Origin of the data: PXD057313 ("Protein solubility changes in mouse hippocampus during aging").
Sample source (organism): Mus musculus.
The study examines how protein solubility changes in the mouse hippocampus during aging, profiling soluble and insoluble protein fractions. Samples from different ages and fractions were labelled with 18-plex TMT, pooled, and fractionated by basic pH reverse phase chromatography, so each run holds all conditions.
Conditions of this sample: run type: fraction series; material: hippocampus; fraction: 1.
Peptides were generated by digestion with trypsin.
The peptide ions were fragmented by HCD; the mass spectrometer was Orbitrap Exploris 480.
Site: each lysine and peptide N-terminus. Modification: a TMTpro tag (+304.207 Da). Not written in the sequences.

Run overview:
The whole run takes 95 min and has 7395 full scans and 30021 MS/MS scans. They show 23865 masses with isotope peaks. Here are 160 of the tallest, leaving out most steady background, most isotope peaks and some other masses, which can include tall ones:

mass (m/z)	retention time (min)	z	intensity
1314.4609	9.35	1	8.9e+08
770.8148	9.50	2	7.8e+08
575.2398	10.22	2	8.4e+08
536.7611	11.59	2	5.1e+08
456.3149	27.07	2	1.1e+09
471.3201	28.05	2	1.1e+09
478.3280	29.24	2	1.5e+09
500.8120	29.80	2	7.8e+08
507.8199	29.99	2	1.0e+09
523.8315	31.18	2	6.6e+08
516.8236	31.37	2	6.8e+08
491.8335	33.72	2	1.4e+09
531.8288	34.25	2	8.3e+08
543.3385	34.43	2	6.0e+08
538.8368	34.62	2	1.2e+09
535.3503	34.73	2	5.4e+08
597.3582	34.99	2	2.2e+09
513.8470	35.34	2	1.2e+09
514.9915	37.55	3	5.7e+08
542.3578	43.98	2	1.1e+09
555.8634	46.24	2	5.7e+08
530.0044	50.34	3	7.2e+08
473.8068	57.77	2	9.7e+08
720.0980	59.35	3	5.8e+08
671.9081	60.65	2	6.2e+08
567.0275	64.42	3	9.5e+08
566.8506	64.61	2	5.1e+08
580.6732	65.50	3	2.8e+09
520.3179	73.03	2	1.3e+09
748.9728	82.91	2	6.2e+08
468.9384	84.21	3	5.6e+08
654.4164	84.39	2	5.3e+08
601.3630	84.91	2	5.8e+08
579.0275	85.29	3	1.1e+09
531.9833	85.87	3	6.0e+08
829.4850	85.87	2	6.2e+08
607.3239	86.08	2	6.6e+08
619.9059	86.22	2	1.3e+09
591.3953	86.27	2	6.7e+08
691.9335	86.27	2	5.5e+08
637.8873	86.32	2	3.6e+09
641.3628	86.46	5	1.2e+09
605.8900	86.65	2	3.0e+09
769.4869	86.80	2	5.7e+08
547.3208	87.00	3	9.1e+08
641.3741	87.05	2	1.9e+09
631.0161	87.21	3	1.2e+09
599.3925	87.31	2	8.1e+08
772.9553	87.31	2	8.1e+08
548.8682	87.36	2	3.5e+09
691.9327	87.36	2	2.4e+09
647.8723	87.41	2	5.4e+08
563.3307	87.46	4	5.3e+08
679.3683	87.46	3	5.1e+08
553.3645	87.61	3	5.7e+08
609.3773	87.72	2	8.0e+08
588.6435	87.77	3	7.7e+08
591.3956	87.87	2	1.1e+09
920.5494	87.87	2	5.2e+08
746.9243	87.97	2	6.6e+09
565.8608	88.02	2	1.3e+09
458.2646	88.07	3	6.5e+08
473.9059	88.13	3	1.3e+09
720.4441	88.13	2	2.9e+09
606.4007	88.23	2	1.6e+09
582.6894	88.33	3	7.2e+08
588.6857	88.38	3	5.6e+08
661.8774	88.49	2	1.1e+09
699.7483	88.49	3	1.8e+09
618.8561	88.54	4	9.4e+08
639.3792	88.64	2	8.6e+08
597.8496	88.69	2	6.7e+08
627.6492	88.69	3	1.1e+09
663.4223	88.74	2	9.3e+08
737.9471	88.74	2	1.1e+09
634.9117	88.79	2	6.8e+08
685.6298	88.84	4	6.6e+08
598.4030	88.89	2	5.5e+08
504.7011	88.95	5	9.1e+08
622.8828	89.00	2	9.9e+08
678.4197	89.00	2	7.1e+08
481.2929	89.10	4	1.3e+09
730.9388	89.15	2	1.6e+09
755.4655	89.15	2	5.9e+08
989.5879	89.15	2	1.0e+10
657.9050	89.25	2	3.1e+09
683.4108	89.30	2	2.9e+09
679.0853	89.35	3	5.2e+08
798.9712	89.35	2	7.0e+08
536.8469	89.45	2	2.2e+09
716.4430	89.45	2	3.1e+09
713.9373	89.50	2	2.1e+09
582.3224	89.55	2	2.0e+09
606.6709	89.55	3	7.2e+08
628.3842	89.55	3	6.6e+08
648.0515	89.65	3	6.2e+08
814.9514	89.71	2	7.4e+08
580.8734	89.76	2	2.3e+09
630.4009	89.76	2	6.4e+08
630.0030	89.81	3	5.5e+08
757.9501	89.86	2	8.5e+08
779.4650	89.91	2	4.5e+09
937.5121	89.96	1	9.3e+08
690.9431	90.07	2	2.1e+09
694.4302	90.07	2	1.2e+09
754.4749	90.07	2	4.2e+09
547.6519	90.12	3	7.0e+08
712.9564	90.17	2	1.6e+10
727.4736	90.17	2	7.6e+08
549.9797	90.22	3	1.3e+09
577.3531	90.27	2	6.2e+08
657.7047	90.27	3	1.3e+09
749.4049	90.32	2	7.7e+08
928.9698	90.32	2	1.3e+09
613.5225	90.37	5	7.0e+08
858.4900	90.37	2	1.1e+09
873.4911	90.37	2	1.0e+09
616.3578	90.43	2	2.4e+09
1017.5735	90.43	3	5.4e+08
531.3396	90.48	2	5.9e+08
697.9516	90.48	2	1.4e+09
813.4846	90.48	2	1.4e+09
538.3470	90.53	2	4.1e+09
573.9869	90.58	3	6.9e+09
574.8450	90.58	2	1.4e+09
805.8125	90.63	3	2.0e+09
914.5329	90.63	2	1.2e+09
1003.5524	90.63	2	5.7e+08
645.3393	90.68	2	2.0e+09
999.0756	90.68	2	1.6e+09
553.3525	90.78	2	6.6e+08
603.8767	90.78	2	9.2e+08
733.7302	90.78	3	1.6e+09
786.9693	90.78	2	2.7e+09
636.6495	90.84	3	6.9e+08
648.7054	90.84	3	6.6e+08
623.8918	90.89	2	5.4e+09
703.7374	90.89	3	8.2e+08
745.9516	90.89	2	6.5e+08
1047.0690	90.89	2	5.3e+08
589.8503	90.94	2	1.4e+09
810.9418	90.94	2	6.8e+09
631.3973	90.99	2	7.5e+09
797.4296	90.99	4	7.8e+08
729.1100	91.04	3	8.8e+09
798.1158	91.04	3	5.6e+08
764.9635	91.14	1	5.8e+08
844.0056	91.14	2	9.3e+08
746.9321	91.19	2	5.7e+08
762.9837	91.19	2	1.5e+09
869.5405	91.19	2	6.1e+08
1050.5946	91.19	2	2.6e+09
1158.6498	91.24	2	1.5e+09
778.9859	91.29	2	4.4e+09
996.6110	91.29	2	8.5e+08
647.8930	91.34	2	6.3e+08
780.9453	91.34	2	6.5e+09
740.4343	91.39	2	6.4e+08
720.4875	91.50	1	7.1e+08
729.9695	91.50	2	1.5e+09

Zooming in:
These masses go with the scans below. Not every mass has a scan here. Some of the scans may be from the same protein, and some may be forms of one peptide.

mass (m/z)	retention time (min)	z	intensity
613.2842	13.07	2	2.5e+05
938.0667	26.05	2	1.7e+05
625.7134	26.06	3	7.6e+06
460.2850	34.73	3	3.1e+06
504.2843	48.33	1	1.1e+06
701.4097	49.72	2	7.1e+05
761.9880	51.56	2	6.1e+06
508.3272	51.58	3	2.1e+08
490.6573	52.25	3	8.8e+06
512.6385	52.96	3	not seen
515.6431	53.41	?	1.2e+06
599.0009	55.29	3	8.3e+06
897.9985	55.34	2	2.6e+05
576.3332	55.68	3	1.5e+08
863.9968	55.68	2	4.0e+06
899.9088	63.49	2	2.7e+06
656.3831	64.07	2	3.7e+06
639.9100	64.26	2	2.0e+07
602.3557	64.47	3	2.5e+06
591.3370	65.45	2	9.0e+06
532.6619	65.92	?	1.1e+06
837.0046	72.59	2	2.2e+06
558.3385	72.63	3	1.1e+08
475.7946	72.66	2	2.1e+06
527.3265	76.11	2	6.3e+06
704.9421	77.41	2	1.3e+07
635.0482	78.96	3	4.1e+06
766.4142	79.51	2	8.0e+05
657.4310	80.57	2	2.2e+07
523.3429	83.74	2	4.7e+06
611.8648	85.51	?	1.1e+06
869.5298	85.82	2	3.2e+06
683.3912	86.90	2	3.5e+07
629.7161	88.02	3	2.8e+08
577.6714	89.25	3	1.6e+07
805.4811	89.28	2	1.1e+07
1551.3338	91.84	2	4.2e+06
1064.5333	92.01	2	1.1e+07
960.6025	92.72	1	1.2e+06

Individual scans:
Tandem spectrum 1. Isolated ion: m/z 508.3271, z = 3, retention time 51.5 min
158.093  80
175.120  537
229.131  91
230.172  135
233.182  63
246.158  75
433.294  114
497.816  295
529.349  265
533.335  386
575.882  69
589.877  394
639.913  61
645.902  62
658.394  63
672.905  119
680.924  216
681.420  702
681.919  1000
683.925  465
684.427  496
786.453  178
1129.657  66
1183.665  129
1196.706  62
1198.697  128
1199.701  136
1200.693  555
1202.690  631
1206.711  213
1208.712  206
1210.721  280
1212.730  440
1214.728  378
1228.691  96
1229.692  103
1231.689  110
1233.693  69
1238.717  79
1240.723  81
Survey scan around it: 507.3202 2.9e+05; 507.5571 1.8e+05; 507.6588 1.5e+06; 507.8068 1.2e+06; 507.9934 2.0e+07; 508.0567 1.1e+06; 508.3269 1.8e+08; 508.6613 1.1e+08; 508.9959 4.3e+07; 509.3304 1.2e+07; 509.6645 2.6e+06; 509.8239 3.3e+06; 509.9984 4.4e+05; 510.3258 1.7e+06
Marked peaks: 175.12 y1; 589.88 b5^2+; 533.34 b4^2+; 497.82 b3^2+; 529.35 y5; 786.45 y7; 433.29 b2^2+; 229.13 y2-NH3; 158.09 y1-NH3; 246.16 y2; 658.39 y6
Match: KQEALVAR [firm]
Protein: Spectrin alpha chain, non-erythrocytic 1 (Sptan1, P16546)

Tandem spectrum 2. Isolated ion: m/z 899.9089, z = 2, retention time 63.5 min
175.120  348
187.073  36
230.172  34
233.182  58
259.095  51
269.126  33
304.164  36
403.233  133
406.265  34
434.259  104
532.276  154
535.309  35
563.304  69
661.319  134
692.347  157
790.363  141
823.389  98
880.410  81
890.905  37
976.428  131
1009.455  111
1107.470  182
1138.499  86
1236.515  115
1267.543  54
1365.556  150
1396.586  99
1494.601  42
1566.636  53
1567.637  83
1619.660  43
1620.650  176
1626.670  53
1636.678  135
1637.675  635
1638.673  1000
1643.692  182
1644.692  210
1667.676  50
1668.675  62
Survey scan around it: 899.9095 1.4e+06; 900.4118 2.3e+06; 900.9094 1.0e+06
Marked peaks: 175.12 y1; 1107.47 y9; 692.35 b3; 532.28 y4; 1365.56 y11; 790.36 y6; 661.32 y5; 403.23 y3; 976.43 y8; 1236.52 y10; 1009.46 b6; 434.26 b1; 1396.59 b9; 823.39 b4; 1138.50 b7; 880.41 b5; 563.30 b2; 1267.54 b8; 259.10 internal EE; 890.91 prec-H2O^2+; 304.16 y2; 187.07 internal GE; 535.31 a2; 406.27 a1
Match: EEEMGEEEEVER [firm]
Protein: Chromodomain-helicase-DNA-binding protein 4 (Chd4, Q6PDQ2)

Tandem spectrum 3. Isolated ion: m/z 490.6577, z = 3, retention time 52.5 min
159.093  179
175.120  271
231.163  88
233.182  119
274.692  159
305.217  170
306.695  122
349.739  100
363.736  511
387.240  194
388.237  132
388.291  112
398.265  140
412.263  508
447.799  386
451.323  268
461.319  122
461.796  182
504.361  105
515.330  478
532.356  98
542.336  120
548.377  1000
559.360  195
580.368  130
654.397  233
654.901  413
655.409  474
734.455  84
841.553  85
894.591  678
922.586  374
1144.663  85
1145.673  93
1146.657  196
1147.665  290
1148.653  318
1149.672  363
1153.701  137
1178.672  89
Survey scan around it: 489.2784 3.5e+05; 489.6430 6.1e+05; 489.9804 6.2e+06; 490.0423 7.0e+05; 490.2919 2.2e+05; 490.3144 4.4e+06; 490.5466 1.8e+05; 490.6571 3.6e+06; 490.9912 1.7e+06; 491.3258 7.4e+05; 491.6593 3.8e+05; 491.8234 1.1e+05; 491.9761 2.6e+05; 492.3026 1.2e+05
Marked peaks: 548.38 y2; 894.59 a6; 363.74 b4^2+; 412.26 b5^2+; 515.33 b2-NH3; 922.59 b6; 451.32 y1; 461.80 b6^2+; 305.22 tag ion; 274.69 y2^2+; 306.70 b3-NH3^2+; 461.32 b1; 504.36 a2; 532.36 b2; 231.16 b1^2+; 841.55 y5
Match: RAPPPVPK [firm]
Protein: Disks large-associated protein 1 (Dlgap1, Q9D415)

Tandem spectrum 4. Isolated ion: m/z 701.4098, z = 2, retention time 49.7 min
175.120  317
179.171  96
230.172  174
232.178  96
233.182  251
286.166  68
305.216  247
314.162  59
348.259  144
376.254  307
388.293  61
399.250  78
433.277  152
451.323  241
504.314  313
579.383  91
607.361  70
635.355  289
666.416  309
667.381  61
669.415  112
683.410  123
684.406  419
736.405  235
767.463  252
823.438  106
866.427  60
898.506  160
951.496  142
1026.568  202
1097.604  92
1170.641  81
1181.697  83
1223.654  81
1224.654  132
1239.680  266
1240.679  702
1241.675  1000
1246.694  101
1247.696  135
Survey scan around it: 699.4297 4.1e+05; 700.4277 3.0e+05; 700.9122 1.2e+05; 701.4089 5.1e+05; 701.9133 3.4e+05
Marked peaks: 504.31 b3; 666.42 y3; 376.25 b1; 635.36 b4; 767.46 y4; 305.22 tag ion; 451.32 y1; 736.41 b5; 1026.57 y7; 898.51 y5; 433.28 b2; 348.26 a1; 951.50 b7; 823.44 b6; 579.38 y2; 607.36 a4
Match: AGAMTSQK [firm]
Protein: Alkaline phosphatase, tissue-nonspecific isozyme (Alpl, P09242)

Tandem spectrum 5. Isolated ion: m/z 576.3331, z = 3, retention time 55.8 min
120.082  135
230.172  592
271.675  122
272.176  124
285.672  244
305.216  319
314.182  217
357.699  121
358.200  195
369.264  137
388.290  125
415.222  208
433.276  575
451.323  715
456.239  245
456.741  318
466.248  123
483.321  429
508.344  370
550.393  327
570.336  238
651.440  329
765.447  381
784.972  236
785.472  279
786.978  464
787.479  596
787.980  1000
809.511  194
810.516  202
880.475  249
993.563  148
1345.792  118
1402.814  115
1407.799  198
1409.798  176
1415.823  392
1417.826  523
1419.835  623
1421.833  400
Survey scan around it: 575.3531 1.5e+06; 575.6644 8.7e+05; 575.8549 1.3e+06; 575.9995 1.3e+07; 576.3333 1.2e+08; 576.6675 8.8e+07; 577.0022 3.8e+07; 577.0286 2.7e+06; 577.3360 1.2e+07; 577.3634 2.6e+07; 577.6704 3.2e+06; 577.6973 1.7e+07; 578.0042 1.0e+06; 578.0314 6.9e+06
Marked peaks: 451.32 y1; 433.28 b1; 651.44 y3; 550.39 y2; 305.22 tag ion; 456.24 b6-H2O^2+; 285.67 b2^2+; 570.34 b2; 314.18 b3^2+; 120.08 imm. F; 357.70 b4^2+
Match: QHGSNTFTVK [firm]
Protein: Myc box-dependent-interacting protein 1 (Bin1, O08539)

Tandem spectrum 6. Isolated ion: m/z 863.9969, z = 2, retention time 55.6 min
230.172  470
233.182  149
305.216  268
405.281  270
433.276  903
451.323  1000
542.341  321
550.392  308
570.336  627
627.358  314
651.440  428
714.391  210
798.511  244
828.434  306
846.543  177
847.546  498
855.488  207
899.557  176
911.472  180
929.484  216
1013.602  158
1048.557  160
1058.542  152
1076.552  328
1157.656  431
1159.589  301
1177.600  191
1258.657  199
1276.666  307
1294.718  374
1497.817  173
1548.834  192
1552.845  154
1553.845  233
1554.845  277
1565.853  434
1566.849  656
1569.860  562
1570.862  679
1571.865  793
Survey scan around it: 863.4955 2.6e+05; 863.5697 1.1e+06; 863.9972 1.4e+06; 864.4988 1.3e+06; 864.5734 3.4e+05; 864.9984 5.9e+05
Same neutral mass as scan 5, in a different charge state and at about the same time. Shared peaks include that scan's b1, b2, y1, y2 and y3.
Marked peaks: 451.32 y1; 433.28 b1; 570.34 b2; 1157.66 y8; 651.44 y3; 1294.72 y9; 1076.55 b7; 542.34 a2; 627.36 b3; 550.39 y2; 1276.67 b9; 828.43 b5; 1159.59 b8-H2O; 405.28 a1; 305.22 tag ion; 798.51 y4; 929.48 b6; 714.39 b4; 855.49 prec-NH3^2+; 1258.66 b9-H2O; 1177.60 b8; 911.47 b6-H2O; 899.56 y5; 1048.56 a7; 1013.60 y6; 1058.54 b7-H2O
Match: QHGSNTFTVK [firm]
Protein: Myc box-dependent-interacting protein 1 (Bin1, O08539)

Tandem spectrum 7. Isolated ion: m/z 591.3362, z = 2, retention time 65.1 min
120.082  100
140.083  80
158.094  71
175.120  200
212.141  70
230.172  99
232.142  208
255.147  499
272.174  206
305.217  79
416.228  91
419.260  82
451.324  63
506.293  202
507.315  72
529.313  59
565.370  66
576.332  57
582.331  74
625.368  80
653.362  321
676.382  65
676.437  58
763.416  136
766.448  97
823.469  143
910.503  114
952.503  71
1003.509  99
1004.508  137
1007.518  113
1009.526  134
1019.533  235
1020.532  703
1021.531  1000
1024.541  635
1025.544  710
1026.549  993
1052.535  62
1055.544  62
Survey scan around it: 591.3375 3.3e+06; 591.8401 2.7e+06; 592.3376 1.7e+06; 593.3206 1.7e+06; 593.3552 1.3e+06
Marked peaks: 255.15 y2-NH3; 653.36 b3; 272.17 y2; 506.29 b2; 175.12 y1; 823.47 b5; 763.42 y7; 910.50 b6; 120.08 imm. F; 766.45 b4; 416.23 y4; 419.26 b1; 625.37 a3; 305.22 tag ion; 582.33 prec-H2O^2+; 158.09 y1-NH3; 676.38 y6; 529.31 y5
Match: NSFLGSPR [firm]
Protein: Serine/threonine-protein kinase BRSK1 (Brsk1, Q5RJI5) (or a close relative)

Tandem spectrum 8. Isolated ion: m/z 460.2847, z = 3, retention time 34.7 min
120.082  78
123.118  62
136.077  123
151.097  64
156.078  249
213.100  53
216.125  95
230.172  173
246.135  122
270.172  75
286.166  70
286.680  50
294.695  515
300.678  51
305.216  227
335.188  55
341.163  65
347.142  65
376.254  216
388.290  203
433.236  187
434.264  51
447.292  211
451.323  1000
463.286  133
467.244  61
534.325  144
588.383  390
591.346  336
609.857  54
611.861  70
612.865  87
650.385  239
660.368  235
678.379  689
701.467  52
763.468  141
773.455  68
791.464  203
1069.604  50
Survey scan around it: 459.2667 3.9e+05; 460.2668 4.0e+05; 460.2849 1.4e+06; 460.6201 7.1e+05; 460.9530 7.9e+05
Marked peaks: 451.32 y1; 678.38 b5; 294.70 y2^2+; 588.38 y2; 591.35 b4; 650.39 a5; 660.37 b5-H2O; 305.22 tag ion; 376.25 b1; 447.29 b2; 791.46 b6; 534.33 b3; 763.47 a6; 773.46 b6-H2O; 701.47 y3
Match: AASGSLHK [firm]
Protein: E3 ubiquitin-protein ligase CBL (Cbl, P22682)

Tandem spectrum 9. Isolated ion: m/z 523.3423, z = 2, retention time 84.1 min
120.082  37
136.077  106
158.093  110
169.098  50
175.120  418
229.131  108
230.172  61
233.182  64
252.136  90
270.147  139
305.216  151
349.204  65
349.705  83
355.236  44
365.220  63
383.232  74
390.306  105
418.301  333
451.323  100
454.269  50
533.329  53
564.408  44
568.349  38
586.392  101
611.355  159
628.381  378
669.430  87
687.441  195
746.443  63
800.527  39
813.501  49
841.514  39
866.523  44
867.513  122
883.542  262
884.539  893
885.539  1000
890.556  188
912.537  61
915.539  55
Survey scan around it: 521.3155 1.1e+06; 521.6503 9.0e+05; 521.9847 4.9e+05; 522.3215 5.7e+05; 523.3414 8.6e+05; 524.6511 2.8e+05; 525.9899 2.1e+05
Marked peaks: 175.12 y1; 628.38 y6; 418.30 b1; 687.44 b4; 611.36 y6-NH3; 305.22 tag ion; 270.15 internal PAT; 158.09 y1-NH3; 229.13 y2-NH3; 390.31 a1; 586.39 b3; 252.14 internal PAT-H2O; 669.43 b4-H2O; 383.23 internal PATI; 454.27 internal PATIA; 800.53 b5
Match: LPATIAR [firm]
Protein: Chromodomain-helicase-DNA-binding protein 4 (Chd4, Q6PDQ2)

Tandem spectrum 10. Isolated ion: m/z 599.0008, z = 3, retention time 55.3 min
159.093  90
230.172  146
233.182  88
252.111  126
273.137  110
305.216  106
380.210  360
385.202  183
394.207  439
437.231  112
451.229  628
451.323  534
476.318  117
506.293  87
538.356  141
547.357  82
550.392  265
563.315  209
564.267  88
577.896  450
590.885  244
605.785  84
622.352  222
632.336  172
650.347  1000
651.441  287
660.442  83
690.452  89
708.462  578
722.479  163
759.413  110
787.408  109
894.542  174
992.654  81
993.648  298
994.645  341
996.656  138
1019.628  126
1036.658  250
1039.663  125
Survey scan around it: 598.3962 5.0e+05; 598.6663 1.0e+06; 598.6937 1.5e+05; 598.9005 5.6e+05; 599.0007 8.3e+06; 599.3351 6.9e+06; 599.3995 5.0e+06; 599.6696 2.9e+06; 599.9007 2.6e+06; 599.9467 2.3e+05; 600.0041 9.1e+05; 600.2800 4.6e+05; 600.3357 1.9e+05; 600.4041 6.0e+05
Marked peaks: 650.35 b5; 451.23 b7^2+; 708.46 y4; 451.32 y1; 394.21 b6^2+; 651.44 y3; 550.39 y2; 622.35 a5; 563.32 b4; 385.20 b6-H2O^2+; 894.54 y5; 632.34 b5-H2O; 252.11 internal HN; 759.41 a6; 787.41 b6; 305.22 tag ion; 159.09 imm. W; 690.45 y4-H2O; 564.27 b9-NH3^2+; 506.29 b3
Match: GGSGSHNWGTVK [firm]
Protein: SERPINE1 mRNA-binding protein 1 (Serbp1, Q9CY58)

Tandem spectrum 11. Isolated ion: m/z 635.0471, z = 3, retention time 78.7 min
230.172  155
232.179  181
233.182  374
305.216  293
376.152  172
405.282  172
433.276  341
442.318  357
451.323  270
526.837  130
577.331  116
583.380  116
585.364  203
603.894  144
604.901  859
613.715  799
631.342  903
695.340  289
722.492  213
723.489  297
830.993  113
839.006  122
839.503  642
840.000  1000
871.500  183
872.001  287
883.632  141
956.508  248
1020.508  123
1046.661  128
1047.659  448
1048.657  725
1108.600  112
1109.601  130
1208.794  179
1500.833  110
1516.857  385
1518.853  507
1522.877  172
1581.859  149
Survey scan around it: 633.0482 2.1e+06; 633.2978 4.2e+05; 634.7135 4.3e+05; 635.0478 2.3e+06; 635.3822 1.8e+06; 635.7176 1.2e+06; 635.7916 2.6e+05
Marked peaks: 631.34 b3-CH4SO; 604.90 y5^2+; 613.72 prec-CH4SO^3+; 442.32 y2^2+; 433.28 b1; 305.22 tag ion; 695.34 b3; 451.32 y1; 956.51 b6-CH4SO; 1208.79 y5; 405.28 a1; 883.63 y2; 1020.51 b6
Match: QM(+15.99)DPLDKK [firm]
Protein: Disks large-associated protein 1 (Dlgap1, Q9D415)

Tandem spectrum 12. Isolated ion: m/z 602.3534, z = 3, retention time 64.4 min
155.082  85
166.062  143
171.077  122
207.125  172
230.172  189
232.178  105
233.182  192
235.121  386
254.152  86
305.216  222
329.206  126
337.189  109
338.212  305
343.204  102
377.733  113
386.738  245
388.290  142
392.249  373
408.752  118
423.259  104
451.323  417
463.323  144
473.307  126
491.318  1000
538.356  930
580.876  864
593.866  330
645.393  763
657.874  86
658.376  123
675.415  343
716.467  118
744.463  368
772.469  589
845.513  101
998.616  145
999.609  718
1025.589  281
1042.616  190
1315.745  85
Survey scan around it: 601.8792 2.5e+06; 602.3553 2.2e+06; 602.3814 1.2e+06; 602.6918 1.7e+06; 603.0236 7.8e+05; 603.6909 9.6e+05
Marked peaks: 491.32 b2; 538.36 y2; 645.39 b4; 772.47 y4; 451.32 y1; 235.12 internal PH; 392.25 b1; 744.46 b5; 675.42 y3; 338.21 y3^2+; 386.74 y4^2+; 305.22 tag ion; 207.13 internal PH-CO; 463.32 a2; 329.21 y3-H2O^2+; 473.31 b2-H2O; 658.38 y10^2+ isotope; 716.47 a5; 377.73 y4-H2O^2+; 845.51 b6; 254.15 internal VPG; 657.87 y10^2+; 155.08 internal PG
Match: SVPGVTSTPHSK [good]
Protein: PALM2-AKAP2 fusion protein (Pakap, O54931)

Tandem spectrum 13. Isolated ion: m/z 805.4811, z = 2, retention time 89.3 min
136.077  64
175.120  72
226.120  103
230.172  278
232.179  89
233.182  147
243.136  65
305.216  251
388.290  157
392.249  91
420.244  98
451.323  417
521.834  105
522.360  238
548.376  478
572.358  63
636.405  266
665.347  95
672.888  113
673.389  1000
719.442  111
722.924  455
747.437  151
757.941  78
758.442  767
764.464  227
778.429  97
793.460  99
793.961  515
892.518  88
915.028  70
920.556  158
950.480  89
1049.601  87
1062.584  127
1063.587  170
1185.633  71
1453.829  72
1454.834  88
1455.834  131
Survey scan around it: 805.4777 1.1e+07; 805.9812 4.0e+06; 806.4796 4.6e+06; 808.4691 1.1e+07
Marked peaks: 548.38 y2; 451.32 y1; 305.22 tag ion; 1062.58 b8; 719.44 y4; 420.24 b1; 778.43 b5; 665.35 b4; 392.25 a1
Match: DGTSLLGNPK [firm]
Protein: Junctional adhesion molecule B (Jam2, Q9JI59)

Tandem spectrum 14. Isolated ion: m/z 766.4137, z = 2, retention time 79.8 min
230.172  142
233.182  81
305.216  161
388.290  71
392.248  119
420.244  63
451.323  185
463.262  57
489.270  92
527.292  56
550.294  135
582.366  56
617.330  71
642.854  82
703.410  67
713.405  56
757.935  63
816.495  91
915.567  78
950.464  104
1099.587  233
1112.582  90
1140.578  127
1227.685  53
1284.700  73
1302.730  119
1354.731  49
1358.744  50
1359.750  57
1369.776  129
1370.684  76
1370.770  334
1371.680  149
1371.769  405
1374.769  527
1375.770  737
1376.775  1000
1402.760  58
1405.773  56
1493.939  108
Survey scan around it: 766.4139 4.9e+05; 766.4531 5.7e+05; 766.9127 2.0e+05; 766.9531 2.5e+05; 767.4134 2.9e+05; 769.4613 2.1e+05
Marked peaks: 451.32 y1; 305.22 tag ion; 392.25 a1; 950.46 b6; 1112.58 y7; 420.24 b1; 713.41 y3; 582.37 y2
Match: DGENVMMK [good]
Protein: Spermatid perinuclear RNA-binding protein (Strbp, Q91WM1)

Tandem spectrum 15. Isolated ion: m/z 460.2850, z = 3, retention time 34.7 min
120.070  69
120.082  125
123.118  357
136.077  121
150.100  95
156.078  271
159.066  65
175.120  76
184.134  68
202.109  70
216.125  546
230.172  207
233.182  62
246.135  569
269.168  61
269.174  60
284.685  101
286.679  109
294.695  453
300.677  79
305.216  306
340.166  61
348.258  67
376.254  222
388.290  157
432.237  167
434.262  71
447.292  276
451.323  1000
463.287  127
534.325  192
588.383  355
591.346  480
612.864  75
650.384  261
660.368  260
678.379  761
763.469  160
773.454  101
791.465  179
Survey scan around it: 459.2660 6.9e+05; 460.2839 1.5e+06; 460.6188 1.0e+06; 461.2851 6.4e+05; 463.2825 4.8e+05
The same precursor as scan 8 and at about the same time. Shared peaks include that scan's b2, b3, b4, b5, b6, y1, y2 and y2^2+.
Marked peaks: 451.32 y1; 678.38 b5; 591.35 b4; 294.70 y2^2+; 588.38 y2; 305.22 tag ion; 447.29 b2; 650.38 a5; 660.37 b5-H2O; 376.25 b1; 534.33 b3; 791.47 b6; 763.47 a6; 773.45 b6-H2O; 348.26 a1
Match: AASGSLHK [firm]
Protein: E3 ubiquitin-protein ligase CBL (Cbl, P22682)

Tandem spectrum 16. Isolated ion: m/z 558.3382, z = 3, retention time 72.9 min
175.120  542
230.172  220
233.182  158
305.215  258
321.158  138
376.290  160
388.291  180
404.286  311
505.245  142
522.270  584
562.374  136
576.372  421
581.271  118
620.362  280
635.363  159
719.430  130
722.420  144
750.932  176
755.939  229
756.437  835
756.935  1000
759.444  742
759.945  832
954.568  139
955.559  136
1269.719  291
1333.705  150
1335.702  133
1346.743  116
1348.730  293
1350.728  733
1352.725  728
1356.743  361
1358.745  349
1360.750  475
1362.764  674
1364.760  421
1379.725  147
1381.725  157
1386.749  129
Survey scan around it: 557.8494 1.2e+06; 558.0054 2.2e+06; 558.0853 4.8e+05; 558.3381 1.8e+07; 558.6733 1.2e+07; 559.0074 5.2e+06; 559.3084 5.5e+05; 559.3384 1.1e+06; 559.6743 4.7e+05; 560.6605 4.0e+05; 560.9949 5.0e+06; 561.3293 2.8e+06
Marked peaks: 522.27 y4; 175.12 y1; 576.37 b5^2+; 404.29 b1; 1269.72 y8; 620.36 b3; 305.22 tag ion; 376.29 a1; 635.36 y8^2+; 505.25 y4-NH3; 954.57 y5; 321.16 y2-NH3; 719.43 b4
Match: VSEVKPSYR [firm]
Protein: Transcriptional regulator protein Pur-beta (Purb, O35295)

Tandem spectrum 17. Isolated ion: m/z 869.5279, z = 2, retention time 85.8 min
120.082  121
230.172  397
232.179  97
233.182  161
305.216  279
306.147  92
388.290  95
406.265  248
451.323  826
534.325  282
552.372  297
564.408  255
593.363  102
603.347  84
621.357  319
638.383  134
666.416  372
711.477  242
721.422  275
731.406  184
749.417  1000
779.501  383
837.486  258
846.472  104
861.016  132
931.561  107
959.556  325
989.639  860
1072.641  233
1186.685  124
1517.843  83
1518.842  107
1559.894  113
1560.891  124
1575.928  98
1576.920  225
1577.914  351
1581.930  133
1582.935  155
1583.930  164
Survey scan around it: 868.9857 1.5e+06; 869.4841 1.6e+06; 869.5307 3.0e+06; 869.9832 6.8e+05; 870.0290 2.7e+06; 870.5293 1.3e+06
Marked peaks: 749.42 b4; 989.64 y6; 451.32 y1; 779.50 y4; 666.42 y3; 959.56 b6; 621.36 b3; 552.37 y2; 534.33 b2; 305.22 tag ion; 721.42 a4; 406.27 b1; 1072.64 b7; 731.41 b4-H2O; 861.02 prec-NH3^2+; 1186.69 b8; 931.56 a6; 846.47 b5; 593.36 a3; 603.35 b3-H2O
Match: TQSQPILNTK [firm]
Protein: Potassium voltage-gated channel subfamily B member 1 (Kcnb1, Q03717)

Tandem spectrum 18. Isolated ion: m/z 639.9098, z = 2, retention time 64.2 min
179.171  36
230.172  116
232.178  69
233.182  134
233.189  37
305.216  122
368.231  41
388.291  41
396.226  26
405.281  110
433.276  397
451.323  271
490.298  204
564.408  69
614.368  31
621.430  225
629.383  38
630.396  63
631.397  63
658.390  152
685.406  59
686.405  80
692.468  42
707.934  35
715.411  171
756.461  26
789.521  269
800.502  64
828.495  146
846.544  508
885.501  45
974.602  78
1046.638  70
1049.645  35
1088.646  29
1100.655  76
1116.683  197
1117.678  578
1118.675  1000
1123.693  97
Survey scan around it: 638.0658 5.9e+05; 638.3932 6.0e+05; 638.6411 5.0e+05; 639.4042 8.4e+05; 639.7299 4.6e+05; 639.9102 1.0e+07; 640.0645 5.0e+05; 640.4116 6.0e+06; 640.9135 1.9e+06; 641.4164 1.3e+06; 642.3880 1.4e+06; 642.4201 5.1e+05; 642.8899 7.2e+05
Marked peaks: 846.54 y6; 433.28 b1; 451.32 y1; 789.52 y5; 621.43 y3; 490.30 b2; 715.41 b5; 658.39 b4; 828.50 b6; 305.22 tag ion; 405.28 a1; 564.41 y2; 800.50 a6; 631.40 prec-NH3^2+; 630.40 a4; 692.47 y4
Match: QGPAGLK [firm]
Protein: Leucine zipper putative tumor suppressor 3 (Lzts3, A2AHG0)

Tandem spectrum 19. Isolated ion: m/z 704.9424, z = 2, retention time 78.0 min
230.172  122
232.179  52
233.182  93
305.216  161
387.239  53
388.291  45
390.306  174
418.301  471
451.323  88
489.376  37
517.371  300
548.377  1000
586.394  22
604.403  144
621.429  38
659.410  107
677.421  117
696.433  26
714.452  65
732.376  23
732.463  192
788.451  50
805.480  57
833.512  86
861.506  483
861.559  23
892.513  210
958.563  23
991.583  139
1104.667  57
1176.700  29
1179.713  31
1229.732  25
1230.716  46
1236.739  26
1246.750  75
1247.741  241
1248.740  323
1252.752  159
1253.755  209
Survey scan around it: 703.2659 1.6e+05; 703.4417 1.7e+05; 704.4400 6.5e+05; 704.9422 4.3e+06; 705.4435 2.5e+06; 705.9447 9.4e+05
Marked peaks: 548.38 y2; 861.51 b5; 418.30 b1; 517.37 b2; 892.51 y5; 732.46 b4; 390.31 a1; 305.22 tag ion; 604.40 b3; 991.58 y6; 677.42 y3; 659.41 y3-H2O; 451.32 y1; 833.51 a5; 714.45 b4-H2O; 805.48 y4; 788.45 y4-NH3; 489.38 a2; 696.43 prec-NH3^2+; 958.56 b6; 586.39 b3-H2O
Match: LVSQEPK [firm]
Protein: DNA damage-binding protein 1 (Ddb1, Q3U1J4) (or a close relative)

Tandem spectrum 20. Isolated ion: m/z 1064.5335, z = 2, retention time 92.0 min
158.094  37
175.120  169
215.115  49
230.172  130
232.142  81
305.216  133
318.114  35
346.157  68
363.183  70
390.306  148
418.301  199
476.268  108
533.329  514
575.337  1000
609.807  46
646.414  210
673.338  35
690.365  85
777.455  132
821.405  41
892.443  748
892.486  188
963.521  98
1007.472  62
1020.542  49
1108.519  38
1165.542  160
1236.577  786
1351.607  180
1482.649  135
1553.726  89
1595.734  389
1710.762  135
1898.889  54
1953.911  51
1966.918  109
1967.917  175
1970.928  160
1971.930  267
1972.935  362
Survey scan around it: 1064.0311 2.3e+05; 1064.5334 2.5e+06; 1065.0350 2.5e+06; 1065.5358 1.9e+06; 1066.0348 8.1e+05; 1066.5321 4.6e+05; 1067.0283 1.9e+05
Marked peaks: 575.34 y5; 1236.58 y12; 892.44 y8; 533.33 b2; 1595.73 y15; 646.41 b3; 418.30 b1; 892.49 b5; 1351.61 y13; 175.12 y1; 1165.54 y11; 390.31 a1; 1710.76 y16; 1482.65 y14; 305.22 tag ion; 777.46 b4; 476.27 y4; 963.52 b6; 1553.73 b12; 690.37 y6; 232.14 y2; 363.18 y3; 346.16 y3-NH3; 1007.47 y9; 215.12 y2-NH3; 1020.54 b7; 821.41 y7; 1108.52 y10; 158.09 y1-NH3; 673.34 y6-NH3; 318.11 internal MDA
Match: LDLMDAGTDAMDVLMGR [firm]
Protein: Dynamin-1-like protein (Dnm1l, Q8K1M6)

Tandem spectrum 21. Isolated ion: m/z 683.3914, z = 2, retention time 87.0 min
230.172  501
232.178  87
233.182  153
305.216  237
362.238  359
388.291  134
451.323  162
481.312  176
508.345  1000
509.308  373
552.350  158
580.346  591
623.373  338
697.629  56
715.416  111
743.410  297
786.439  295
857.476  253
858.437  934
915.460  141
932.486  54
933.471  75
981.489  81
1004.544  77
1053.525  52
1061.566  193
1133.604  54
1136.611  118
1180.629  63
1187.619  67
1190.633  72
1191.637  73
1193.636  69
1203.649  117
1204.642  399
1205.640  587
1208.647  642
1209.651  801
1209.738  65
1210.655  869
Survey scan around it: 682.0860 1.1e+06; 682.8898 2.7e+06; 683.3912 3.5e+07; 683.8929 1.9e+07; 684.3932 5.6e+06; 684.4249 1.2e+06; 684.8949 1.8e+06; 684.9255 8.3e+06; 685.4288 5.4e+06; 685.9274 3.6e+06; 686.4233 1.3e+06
Marked peaks: 508.35 y2; 858.44 b5; 580.35 b3; 509.31 b2; 362.24 b1; 623.37 y3; 743.41 b4; 786.44 y4; 857.48 y5; 305.22 tag ion; 481.31 a2; 451.32 y1; 552.35 a3; 915.46 b6; 715.42 a4; 1004.54 y6
Match: GFAYDGK [firm]
Protein: Neurolysin, mitochondrial (Nln, Q91YP2)

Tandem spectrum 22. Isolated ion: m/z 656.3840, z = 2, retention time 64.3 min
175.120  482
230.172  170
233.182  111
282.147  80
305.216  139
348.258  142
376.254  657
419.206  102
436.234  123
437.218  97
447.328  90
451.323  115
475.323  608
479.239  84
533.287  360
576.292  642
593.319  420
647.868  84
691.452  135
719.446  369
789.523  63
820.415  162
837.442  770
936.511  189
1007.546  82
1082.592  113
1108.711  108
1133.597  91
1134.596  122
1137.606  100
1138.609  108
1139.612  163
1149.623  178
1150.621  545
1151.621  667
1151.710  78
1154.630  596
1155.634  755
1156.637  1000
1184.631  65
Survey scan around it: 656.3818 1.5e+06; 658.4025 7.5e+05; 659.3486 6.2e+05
Marked peaks: 837.44 y7; 376.25 b1; 576.29 y5-NH3; 475.32 b2; 175.12 y1; 593.32 y5; 719.45 b4; 936.51 y8; 820.42 y7-NH3; 348.26 a1; 305.22 tag ion; 691.45 a4; 419.21 internal PPSH; 447.33 a2; 647.87 prec-NH3^2+; 479.24 y4-NH3; 282.15 internal PPS
Match: AVPFPPSHR [firm]
Protein: Protein phosphatase 3 catalytic subunit alpha (Ppp3ca, P63328)

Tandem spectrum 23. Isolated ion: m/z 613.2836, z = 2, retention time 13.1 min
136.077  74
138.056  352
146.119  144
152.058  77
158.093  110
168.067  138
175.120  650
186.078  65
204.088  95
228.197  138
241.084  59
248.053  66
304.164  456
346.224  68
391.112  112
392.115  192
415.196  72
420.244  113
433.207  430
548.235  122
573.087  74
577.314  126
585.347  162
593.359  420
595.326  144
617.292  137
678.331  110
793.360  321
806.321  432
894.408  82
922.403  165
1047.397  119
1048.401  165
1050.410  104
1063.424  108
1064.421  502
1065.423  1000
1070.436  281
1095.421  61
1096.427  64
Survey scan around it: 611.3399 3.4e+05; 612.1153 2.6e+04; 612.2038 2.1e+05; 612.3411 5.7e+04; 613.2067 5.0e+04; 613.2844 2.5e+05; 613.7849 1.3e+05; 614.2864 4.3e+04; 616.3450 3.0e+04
Marked peaks: 175.12 y1; 304.16 y2; 806.32 y6; 433.21 y3; 793.36 b4; 922.40 b5; 548.24 y4; 420.24 b1; 158.09 y1-NH3; 678.33 b3; 894.41 a5; 415.20 y3-H2O
Match: DEEDEER [firm]
Protein: PHD finger protein 6 (Phf6, Q9D4J7)

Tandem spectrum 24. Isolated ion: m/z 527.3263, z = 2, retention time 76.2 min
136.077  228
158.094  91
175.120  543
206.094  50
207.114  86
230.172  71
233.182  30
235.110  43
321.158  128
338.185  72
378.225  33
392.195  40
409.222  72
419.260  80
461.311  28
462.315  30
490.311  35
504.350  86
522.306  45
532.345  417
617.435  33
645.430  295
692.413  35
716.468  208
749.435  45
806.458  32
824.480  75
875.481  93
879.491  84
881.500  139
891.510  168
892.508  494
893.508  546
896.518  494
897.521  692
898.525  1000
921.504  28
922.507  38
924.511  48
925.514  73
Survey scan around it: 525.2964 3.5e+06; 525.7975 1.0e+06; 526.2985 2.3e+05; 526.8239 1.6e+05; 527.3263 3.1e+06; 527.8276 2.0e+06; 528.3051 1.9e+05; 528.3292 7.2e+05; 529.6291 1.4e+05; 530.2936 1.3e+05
Marked peaks: 175.12 y1; 532.35 b3; 645.43 b4; 136.08 imm. Y; 716.47 b5; 321.16 y2-NH3; 158.09 y1-NH3; 504.35 a3; 419.26 b2; 409.22 y3; 338.19 y2; 522.31 y4; 392.20 y3-NH3; 692.41 y6; 617.44 a4
Match: GGLIAYR [firm]
Protein: Inositol polyphosphate 1-phosphatase (Inpp1, P49442)

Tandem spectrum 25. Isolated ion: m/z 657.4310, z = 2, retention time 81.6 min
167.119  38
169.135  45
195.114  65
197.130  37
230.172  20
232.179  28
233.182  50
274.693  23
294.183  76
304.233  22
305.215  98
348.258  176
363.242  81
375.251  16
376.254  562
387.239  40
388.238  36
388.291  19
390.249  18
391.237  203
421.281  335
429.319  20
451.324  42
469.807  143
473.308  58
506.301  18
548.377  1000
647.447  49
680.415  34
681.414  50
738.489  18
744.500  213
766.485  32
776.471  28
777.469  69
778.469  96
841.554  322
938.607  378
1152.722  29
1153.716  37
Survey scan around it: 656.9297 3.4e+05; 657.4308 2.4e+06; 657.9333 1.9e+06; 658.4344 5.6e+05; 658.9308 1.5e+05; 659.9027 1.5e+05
Relative to scan 3, the neutral mass is about 156.10 Da lighter. Recurring here: scan 3's y1, y2 and y5. Shifted by that mass: that scan's b2 to 376.25 (b1 here), b6 to 766.49 (b5 here).
Marked peaks: 548.38 y2; 376.25 b1; 938.61 y6; 421.28 y5^2+; 841.55 y5; 744.50 y4; 391.24 internal PPPV; 348.26 a1; 469.81 y6^2+; 305.22 tag ion; 294.18 internal PPV; 195.11 internal PP; 473.31 b2; 647.45 y3; 169.14 internal PV-CO; 451.32 y1; 167.12 internal PP-CO; 197.13 internal PV; 766.49 b5; 738.49 a5
Match: APPPVPK [firm]
Protein: Disks large-associated protein 1 (Dlgap1, Q9D415) (or a close relative)

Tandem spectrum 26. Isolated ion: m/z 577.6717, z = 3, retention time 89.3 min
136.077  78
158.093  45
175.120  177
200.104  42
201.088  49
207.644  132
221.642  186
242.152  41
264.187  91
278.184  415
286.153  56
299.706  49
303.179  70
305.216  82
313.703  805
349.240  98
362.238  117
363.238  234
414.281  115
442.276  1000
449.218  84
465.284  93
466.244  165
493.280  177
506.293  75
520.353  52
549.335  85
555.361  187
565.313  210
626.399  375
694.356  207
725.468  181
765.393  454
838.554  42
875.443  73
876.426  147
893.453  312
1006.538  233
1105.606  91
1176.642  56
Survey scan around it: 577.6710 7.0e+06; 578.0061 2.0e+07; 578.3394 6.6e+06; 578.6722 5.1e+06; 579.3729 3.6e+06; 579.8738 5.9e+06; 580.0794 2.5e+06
Marked peaks: 442.28 b1; 313.70 b3^2+; 765.39 y7; 278.18 b2^2+; 626.40 b3; 893.45 y8; 363.24 b4^2+; 1006.54 y9; 565.31 y5; 694.36 y6; 555.36 b2; 221.64 b1^2+; 725.47 b4; 175.12 y1; 466.24 y4; 876.43 y8-NH3; 414.28 a1; 1105.61 y10; 449.22 y4-NH3; 305.22 tag ion; 136.08 imm. Y; 875.44 y8-H2O; 303.18 y3; 1176.64 y11; 286.15 y3-NH3; 201.09 internal AE; 158.09 y1-NH3; 838.55 b5; 200.10 internal QA; 242.15 internal LQ
Match: HIAVLQAEVYGAR [firm]
Protein: Golgi-associated PDZ and coiled-coil motif-containing protein (Gopc, Q8BH60)

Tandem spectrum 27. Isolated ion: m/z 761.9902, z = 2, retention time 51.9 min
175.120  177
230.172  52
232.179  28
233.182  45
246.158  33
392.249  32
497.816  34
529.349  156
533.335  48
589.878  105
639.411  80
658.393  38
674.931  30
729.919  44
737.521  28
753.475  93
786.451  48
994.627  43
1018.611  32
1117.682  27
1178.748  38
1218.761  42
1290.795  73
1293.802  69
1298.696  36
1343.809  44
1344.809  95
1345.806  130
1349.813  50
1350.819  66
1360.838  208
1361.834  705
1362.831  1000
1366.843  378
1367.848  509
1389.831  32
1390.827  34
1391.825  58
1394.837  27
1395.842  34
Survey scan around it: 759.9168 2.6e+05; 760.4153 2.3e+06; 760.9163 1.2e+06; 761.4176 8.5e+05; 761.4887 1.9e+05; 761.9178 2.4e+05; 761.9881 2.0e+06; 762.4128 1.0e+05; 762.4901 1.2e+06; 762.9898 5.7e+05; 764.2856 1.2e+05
The same neutral mass as scan 1, in a different charge state and at about the same time. The peaks in common include scan 1's b4^2+, b5^2+, y1, y2, y5, y6 and y7.
Marked peaks: 175.12 y1; 529.35 y5; 589.88 b5^2+; 753.48 prec-NH3^2+; 639.41 b6^2+; 786.45 y7; 533.34 b4^2+; 994.63 b3; 1178.75 b5; 658.39 y6; 246.16 y2; 674.93 b7^2+; 737.52 b1
Match: KQEALVAR [firm]
Protein: Spectrin alpha chain, non-erythrocytic 1 (Sptan1, P16546)

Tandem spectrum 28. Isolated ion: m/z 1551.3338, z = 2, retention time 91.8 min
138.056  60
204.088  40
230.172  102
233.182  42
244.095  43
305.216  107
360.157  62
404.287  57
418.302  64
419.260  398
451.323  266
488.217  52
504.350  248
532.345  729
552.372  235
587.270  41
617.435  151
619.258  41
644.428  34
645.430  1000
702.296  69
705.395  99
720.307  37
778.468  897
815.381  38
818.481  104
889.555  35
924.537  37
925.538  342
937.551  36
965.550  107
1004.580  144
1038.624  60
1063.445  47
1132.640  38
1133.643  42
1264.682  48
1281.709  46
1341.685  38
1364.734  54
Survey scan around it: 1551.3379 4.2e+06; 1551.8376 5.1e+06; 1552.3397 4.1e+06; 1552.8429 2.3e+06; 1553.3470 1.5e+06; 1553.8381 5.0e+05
Marked peaks: 645.43 b3; 778.47 y4; 532.35 b2; 419.26 b1; 925.54 y5; 451.32 y1; 504.35 a2; 552.37 y2; 617.44 a3; 1004.58 b6; 305.22 tag ion; 360.16 internal PFD; 1038.62 y6; 1364.73 b9; 488.22 internal PFDQ; 1264.68 y8-NH3; 1281.71 y8; 244.10 internal DQ; 1133.64 b7 isotope; 619.26 internal PFDQM; 1132.64 b7; 720.31 internal PFDQMT; 889.56 b5
Match: NIIPFDQMTIDDLNEIFPETK [firm]
Protein: ATP synthase peripheral stalk subunit d, mitochondrial (Atp5pd, Q9DCX2)

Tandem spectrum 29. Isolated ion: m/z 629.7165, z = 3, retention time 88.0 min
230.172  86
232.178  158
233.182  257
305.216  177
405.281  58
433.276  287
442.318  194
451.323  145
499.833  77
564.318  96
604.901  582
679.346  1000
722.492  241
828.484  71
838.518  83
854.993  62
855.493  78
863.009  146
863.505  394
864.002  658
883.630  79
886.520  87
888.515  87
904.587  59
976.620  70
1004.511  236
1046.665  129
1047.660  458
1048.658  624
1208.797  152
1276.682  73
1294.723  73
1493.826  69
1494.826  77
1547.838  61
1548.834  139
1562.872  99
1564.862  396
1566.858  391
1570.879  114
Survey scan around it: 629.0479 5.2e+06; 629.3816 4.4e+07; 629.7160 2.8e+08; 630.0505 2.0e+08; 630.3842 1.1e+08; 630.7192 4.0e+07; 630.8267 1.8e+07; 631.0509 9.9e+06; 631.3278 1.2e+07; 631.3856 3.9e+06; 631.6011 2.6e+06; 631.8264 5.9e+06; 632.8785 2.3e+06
Against scan 11, this peptide measures about 15.99 Da lighter. Recurring here: scan 11's b1, y1, y2, y2^2+, y5 and y5^2+. Moved by the same mass: that scan's b3 to 679.35, b6 to 1004.51.
Marked peaks: 679.35 b3; 604.90 y5^2+; 433.28 b1; 1004.51 b6; 442.32 y2^2+; 305.22 tag ion; 1208.80 y5; 451.32 y1; 564.32 b2; 883.63 y2; 499.83 y3^2+; 405.28 a1
Match: QMDPLDKK [firm]
Protein: Disks large-associated protein 1 (Dlgap1, Q9D415)

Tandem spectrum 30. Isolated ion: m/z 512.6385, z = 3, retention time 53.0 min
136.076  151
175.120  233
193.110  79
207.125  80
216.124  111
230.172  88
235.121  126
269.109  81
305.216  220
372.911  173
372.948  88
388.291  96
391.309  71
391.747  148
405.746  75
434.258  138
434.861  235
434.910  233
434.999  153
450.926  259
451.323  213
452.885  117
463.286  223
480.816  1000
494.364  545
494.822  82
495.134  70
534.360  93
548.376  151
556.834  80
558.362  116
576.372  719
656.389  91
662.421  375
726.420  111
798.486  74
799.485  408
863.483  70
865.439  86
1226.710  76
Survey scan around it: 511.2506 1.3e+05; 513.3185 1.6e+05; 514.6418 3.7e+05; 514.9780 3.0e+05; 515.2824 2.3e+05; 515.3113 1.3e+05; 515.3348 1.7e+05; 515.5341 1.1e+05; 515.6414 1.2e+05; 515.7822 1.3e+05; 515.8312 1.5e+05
Marked peaks: 576.37 b3; 799.49 y5-CH4SO; 662.42 y4-CH4SO; 463.29 b2; 305.22 tag ion; 451.32 y1; 548.38 a3; 434.26 b6^2+; 558.36 b3-H2O; 726.42 y4; 534.36 y2-CH4SO; 405.75 b5^2+; 863.48 y5
Match: ASLPHGAM(+15.99)K [firm]
Protein: Hyccin (Hycc1, Q6P9N1)

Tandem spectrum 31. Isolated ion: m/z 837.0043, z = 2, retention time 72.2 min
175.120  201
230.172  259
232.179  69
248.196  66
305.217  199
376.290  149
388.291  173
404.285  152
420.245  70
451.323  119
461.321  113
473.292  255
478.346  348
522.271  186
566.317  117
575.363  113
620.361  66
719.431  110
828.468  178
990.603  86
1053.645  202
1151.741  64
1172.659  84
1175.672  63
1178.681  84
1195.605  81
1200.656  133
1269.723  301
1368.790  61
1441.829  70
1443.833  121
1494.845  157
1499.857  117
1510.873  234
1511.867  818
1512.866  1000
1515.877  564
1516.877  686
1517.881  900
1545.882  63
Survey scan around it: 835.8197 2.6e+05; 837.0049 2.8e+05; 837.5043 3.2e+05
Same neutral mass as scan 16, at another charge. Shared peaks include scan 16's b1, b3, b4, y1, y4 and y8.
Marked peaks: 1269.72 y8; 1053.65 y6; 175.12 y1; 305.22 tag ion; 522.27 y4; 404.29 b1; 376.29 a1; 719.43 b4; 620.36 b3; 1151.74 b5
Match: VSEVKPSYR [firm]
Protein: Transcriptional regulator protein Pur-beta (Purb, O35295)

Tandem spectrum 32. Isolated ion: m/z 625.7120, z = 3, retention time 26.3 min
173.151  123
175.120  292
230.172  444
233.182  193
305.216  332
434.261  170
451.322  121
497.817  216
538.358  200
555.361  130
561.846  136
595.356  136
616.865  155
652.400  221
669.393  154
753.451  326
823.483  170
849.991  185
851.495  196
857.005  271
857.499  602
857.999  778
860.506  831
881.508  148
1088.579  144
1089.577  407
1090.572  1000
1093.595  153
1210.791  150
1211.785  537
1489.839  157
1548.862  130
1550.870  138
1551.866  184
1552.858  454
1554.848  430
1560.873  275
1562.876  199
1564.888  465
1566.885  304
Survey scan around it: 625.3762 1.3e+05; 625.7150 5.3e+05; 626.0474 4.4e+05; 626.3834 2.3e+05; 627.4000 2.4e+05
Marked peaks: 305.22 tag ion; 753.45 y4; 652.40 y3; 497.82 b3^2+; 538.36 y2; 434.26 b1; 669.39 b6^2+; 881.51 y5; 561.85 b4^2+; 451.32 y1
Match: EKQQTNSK [good]
Protein: S-adenosylhomocysteine hydrolase-like protein 1 (Ahcyl1, Q80SW1)

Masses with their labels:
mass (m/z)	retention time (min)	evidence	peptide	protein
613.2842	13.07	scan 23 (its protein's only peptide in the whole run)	DEEDEER	Phf6 (rests on one peptide)
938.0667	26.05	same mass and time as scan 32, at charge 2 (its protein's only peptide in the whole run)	EKQQTNSK	Ahcyl1 (rests on one peptide)
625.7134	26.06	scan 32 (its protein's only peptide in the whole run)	EKQQTNSK	Ahcyl1 (rests on one peptide)
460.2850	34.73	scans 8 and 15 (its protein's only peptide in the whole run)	AASGSLHK	Cbl (rests on one peptide)
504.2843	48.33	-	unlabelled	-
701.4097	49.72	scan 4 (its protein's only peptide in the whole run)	AGAMTSQK	Alpl (rests on one peptide)
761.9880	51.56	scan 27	KQEALVAR	Sptan1
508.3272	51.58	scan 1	KQEALVAR	Sptan1
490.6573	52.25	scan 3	RAPPPVPK	Dlgap1
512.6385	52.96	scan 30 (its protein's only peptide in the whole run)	ASLPHGAM(+15.99)K	Hycc1 (rests on one peptide)
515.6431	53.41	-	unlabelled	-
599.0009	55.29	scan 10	GGSGSHNWGTVK	Serbp1
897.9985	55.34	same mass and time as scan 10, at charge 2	GGSGSHNWGTVK	Serbp1
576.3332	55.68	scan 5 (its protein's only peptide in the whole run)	QHGSNTFTVK	Bin1 (rests on one peptide)
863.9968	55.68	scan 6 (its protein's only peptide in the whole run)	QHGSNTFTVK	Bin1 (rests on one peptide)
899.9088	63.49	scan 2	EEEMGEEEEVER	Chd4
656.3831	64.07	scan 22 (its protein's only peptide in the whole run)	AVPFPPSHR	Ppp3ca (rests on one peptide)
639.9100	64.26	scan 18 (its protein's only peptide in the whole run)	QGPAGLK	Lzts3 (rests on one peptide)
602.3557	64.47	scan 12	SVPGVTSTPHSK	Pakap
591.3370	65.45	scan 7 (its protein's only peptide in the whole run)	NSFLGSPR	Brsk1 (or a close relative) (rests on one peptide)
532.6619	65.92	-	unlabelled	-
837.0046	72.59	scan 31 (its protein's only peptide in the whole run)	VSEVKPSYR	Purb (rests on one peptide)
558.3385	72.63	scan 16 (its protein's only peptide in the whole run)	VSEVKPSYR	Purb (rests on one peptide)
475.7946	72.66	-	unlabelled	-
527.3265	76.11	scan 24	GGLIAYR	Inpp1
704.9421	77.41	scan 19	LVSQEPK	Ddb1 (or a close relative)
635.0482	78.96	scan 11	QM(+15.99)DPLDKK	Dlgap1
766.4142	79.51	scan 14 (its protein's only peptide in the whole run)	DGENVMMK	Strbp (rests on one peptide)
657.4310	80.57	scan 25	APPPVPK	Dlgap1 (or a close relative)
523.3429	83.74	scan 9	LPATIAR	Chd4
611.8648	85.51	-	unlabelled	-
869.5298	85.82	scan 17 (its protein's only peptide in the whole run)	TQSQPILNTK	Kcnb1 (rests on one peptide)
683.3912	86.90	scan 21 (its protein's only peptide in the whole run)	GFAYDGK	Nln (rests on one peptide)
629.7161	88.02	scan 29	QMDPLDKK	Dlgap1
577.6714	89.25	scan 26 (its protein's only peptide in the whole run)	HIAVLQAEVYGAR	Gopc (rests on one peptide)
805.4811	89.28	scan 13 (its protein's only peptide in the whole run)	DGTSLLGNPK	Jam2 (rests on one peptide)
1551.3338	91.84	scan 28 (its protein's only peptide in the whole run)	NIIPFDQMTIDDLNEIFPETK	Atp5pd (rests on one peptide)
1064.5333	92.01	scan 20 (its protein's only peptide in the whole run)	LDLMDAGTDAMDVLMGR	Dnm1l (rests on one peptide)
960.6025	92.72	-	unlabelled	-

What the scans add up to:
- Scans 2 and 9: 2 peptides of Chromodomain-helicase-DNA-binding protein 4 (Chd4, Q6PDQ2). These scans cover residues 1282-1293 and 1874-1880 of its 1915 residues.
- Scans 3, 11, 25 and 29: 3 peptides of Disks large-associated protein 1 (Dlgap1, Q9D415). These scans cover residues 916-923 and 926-933 of its 992 residues. 1 of the peptides could also come from a close relative.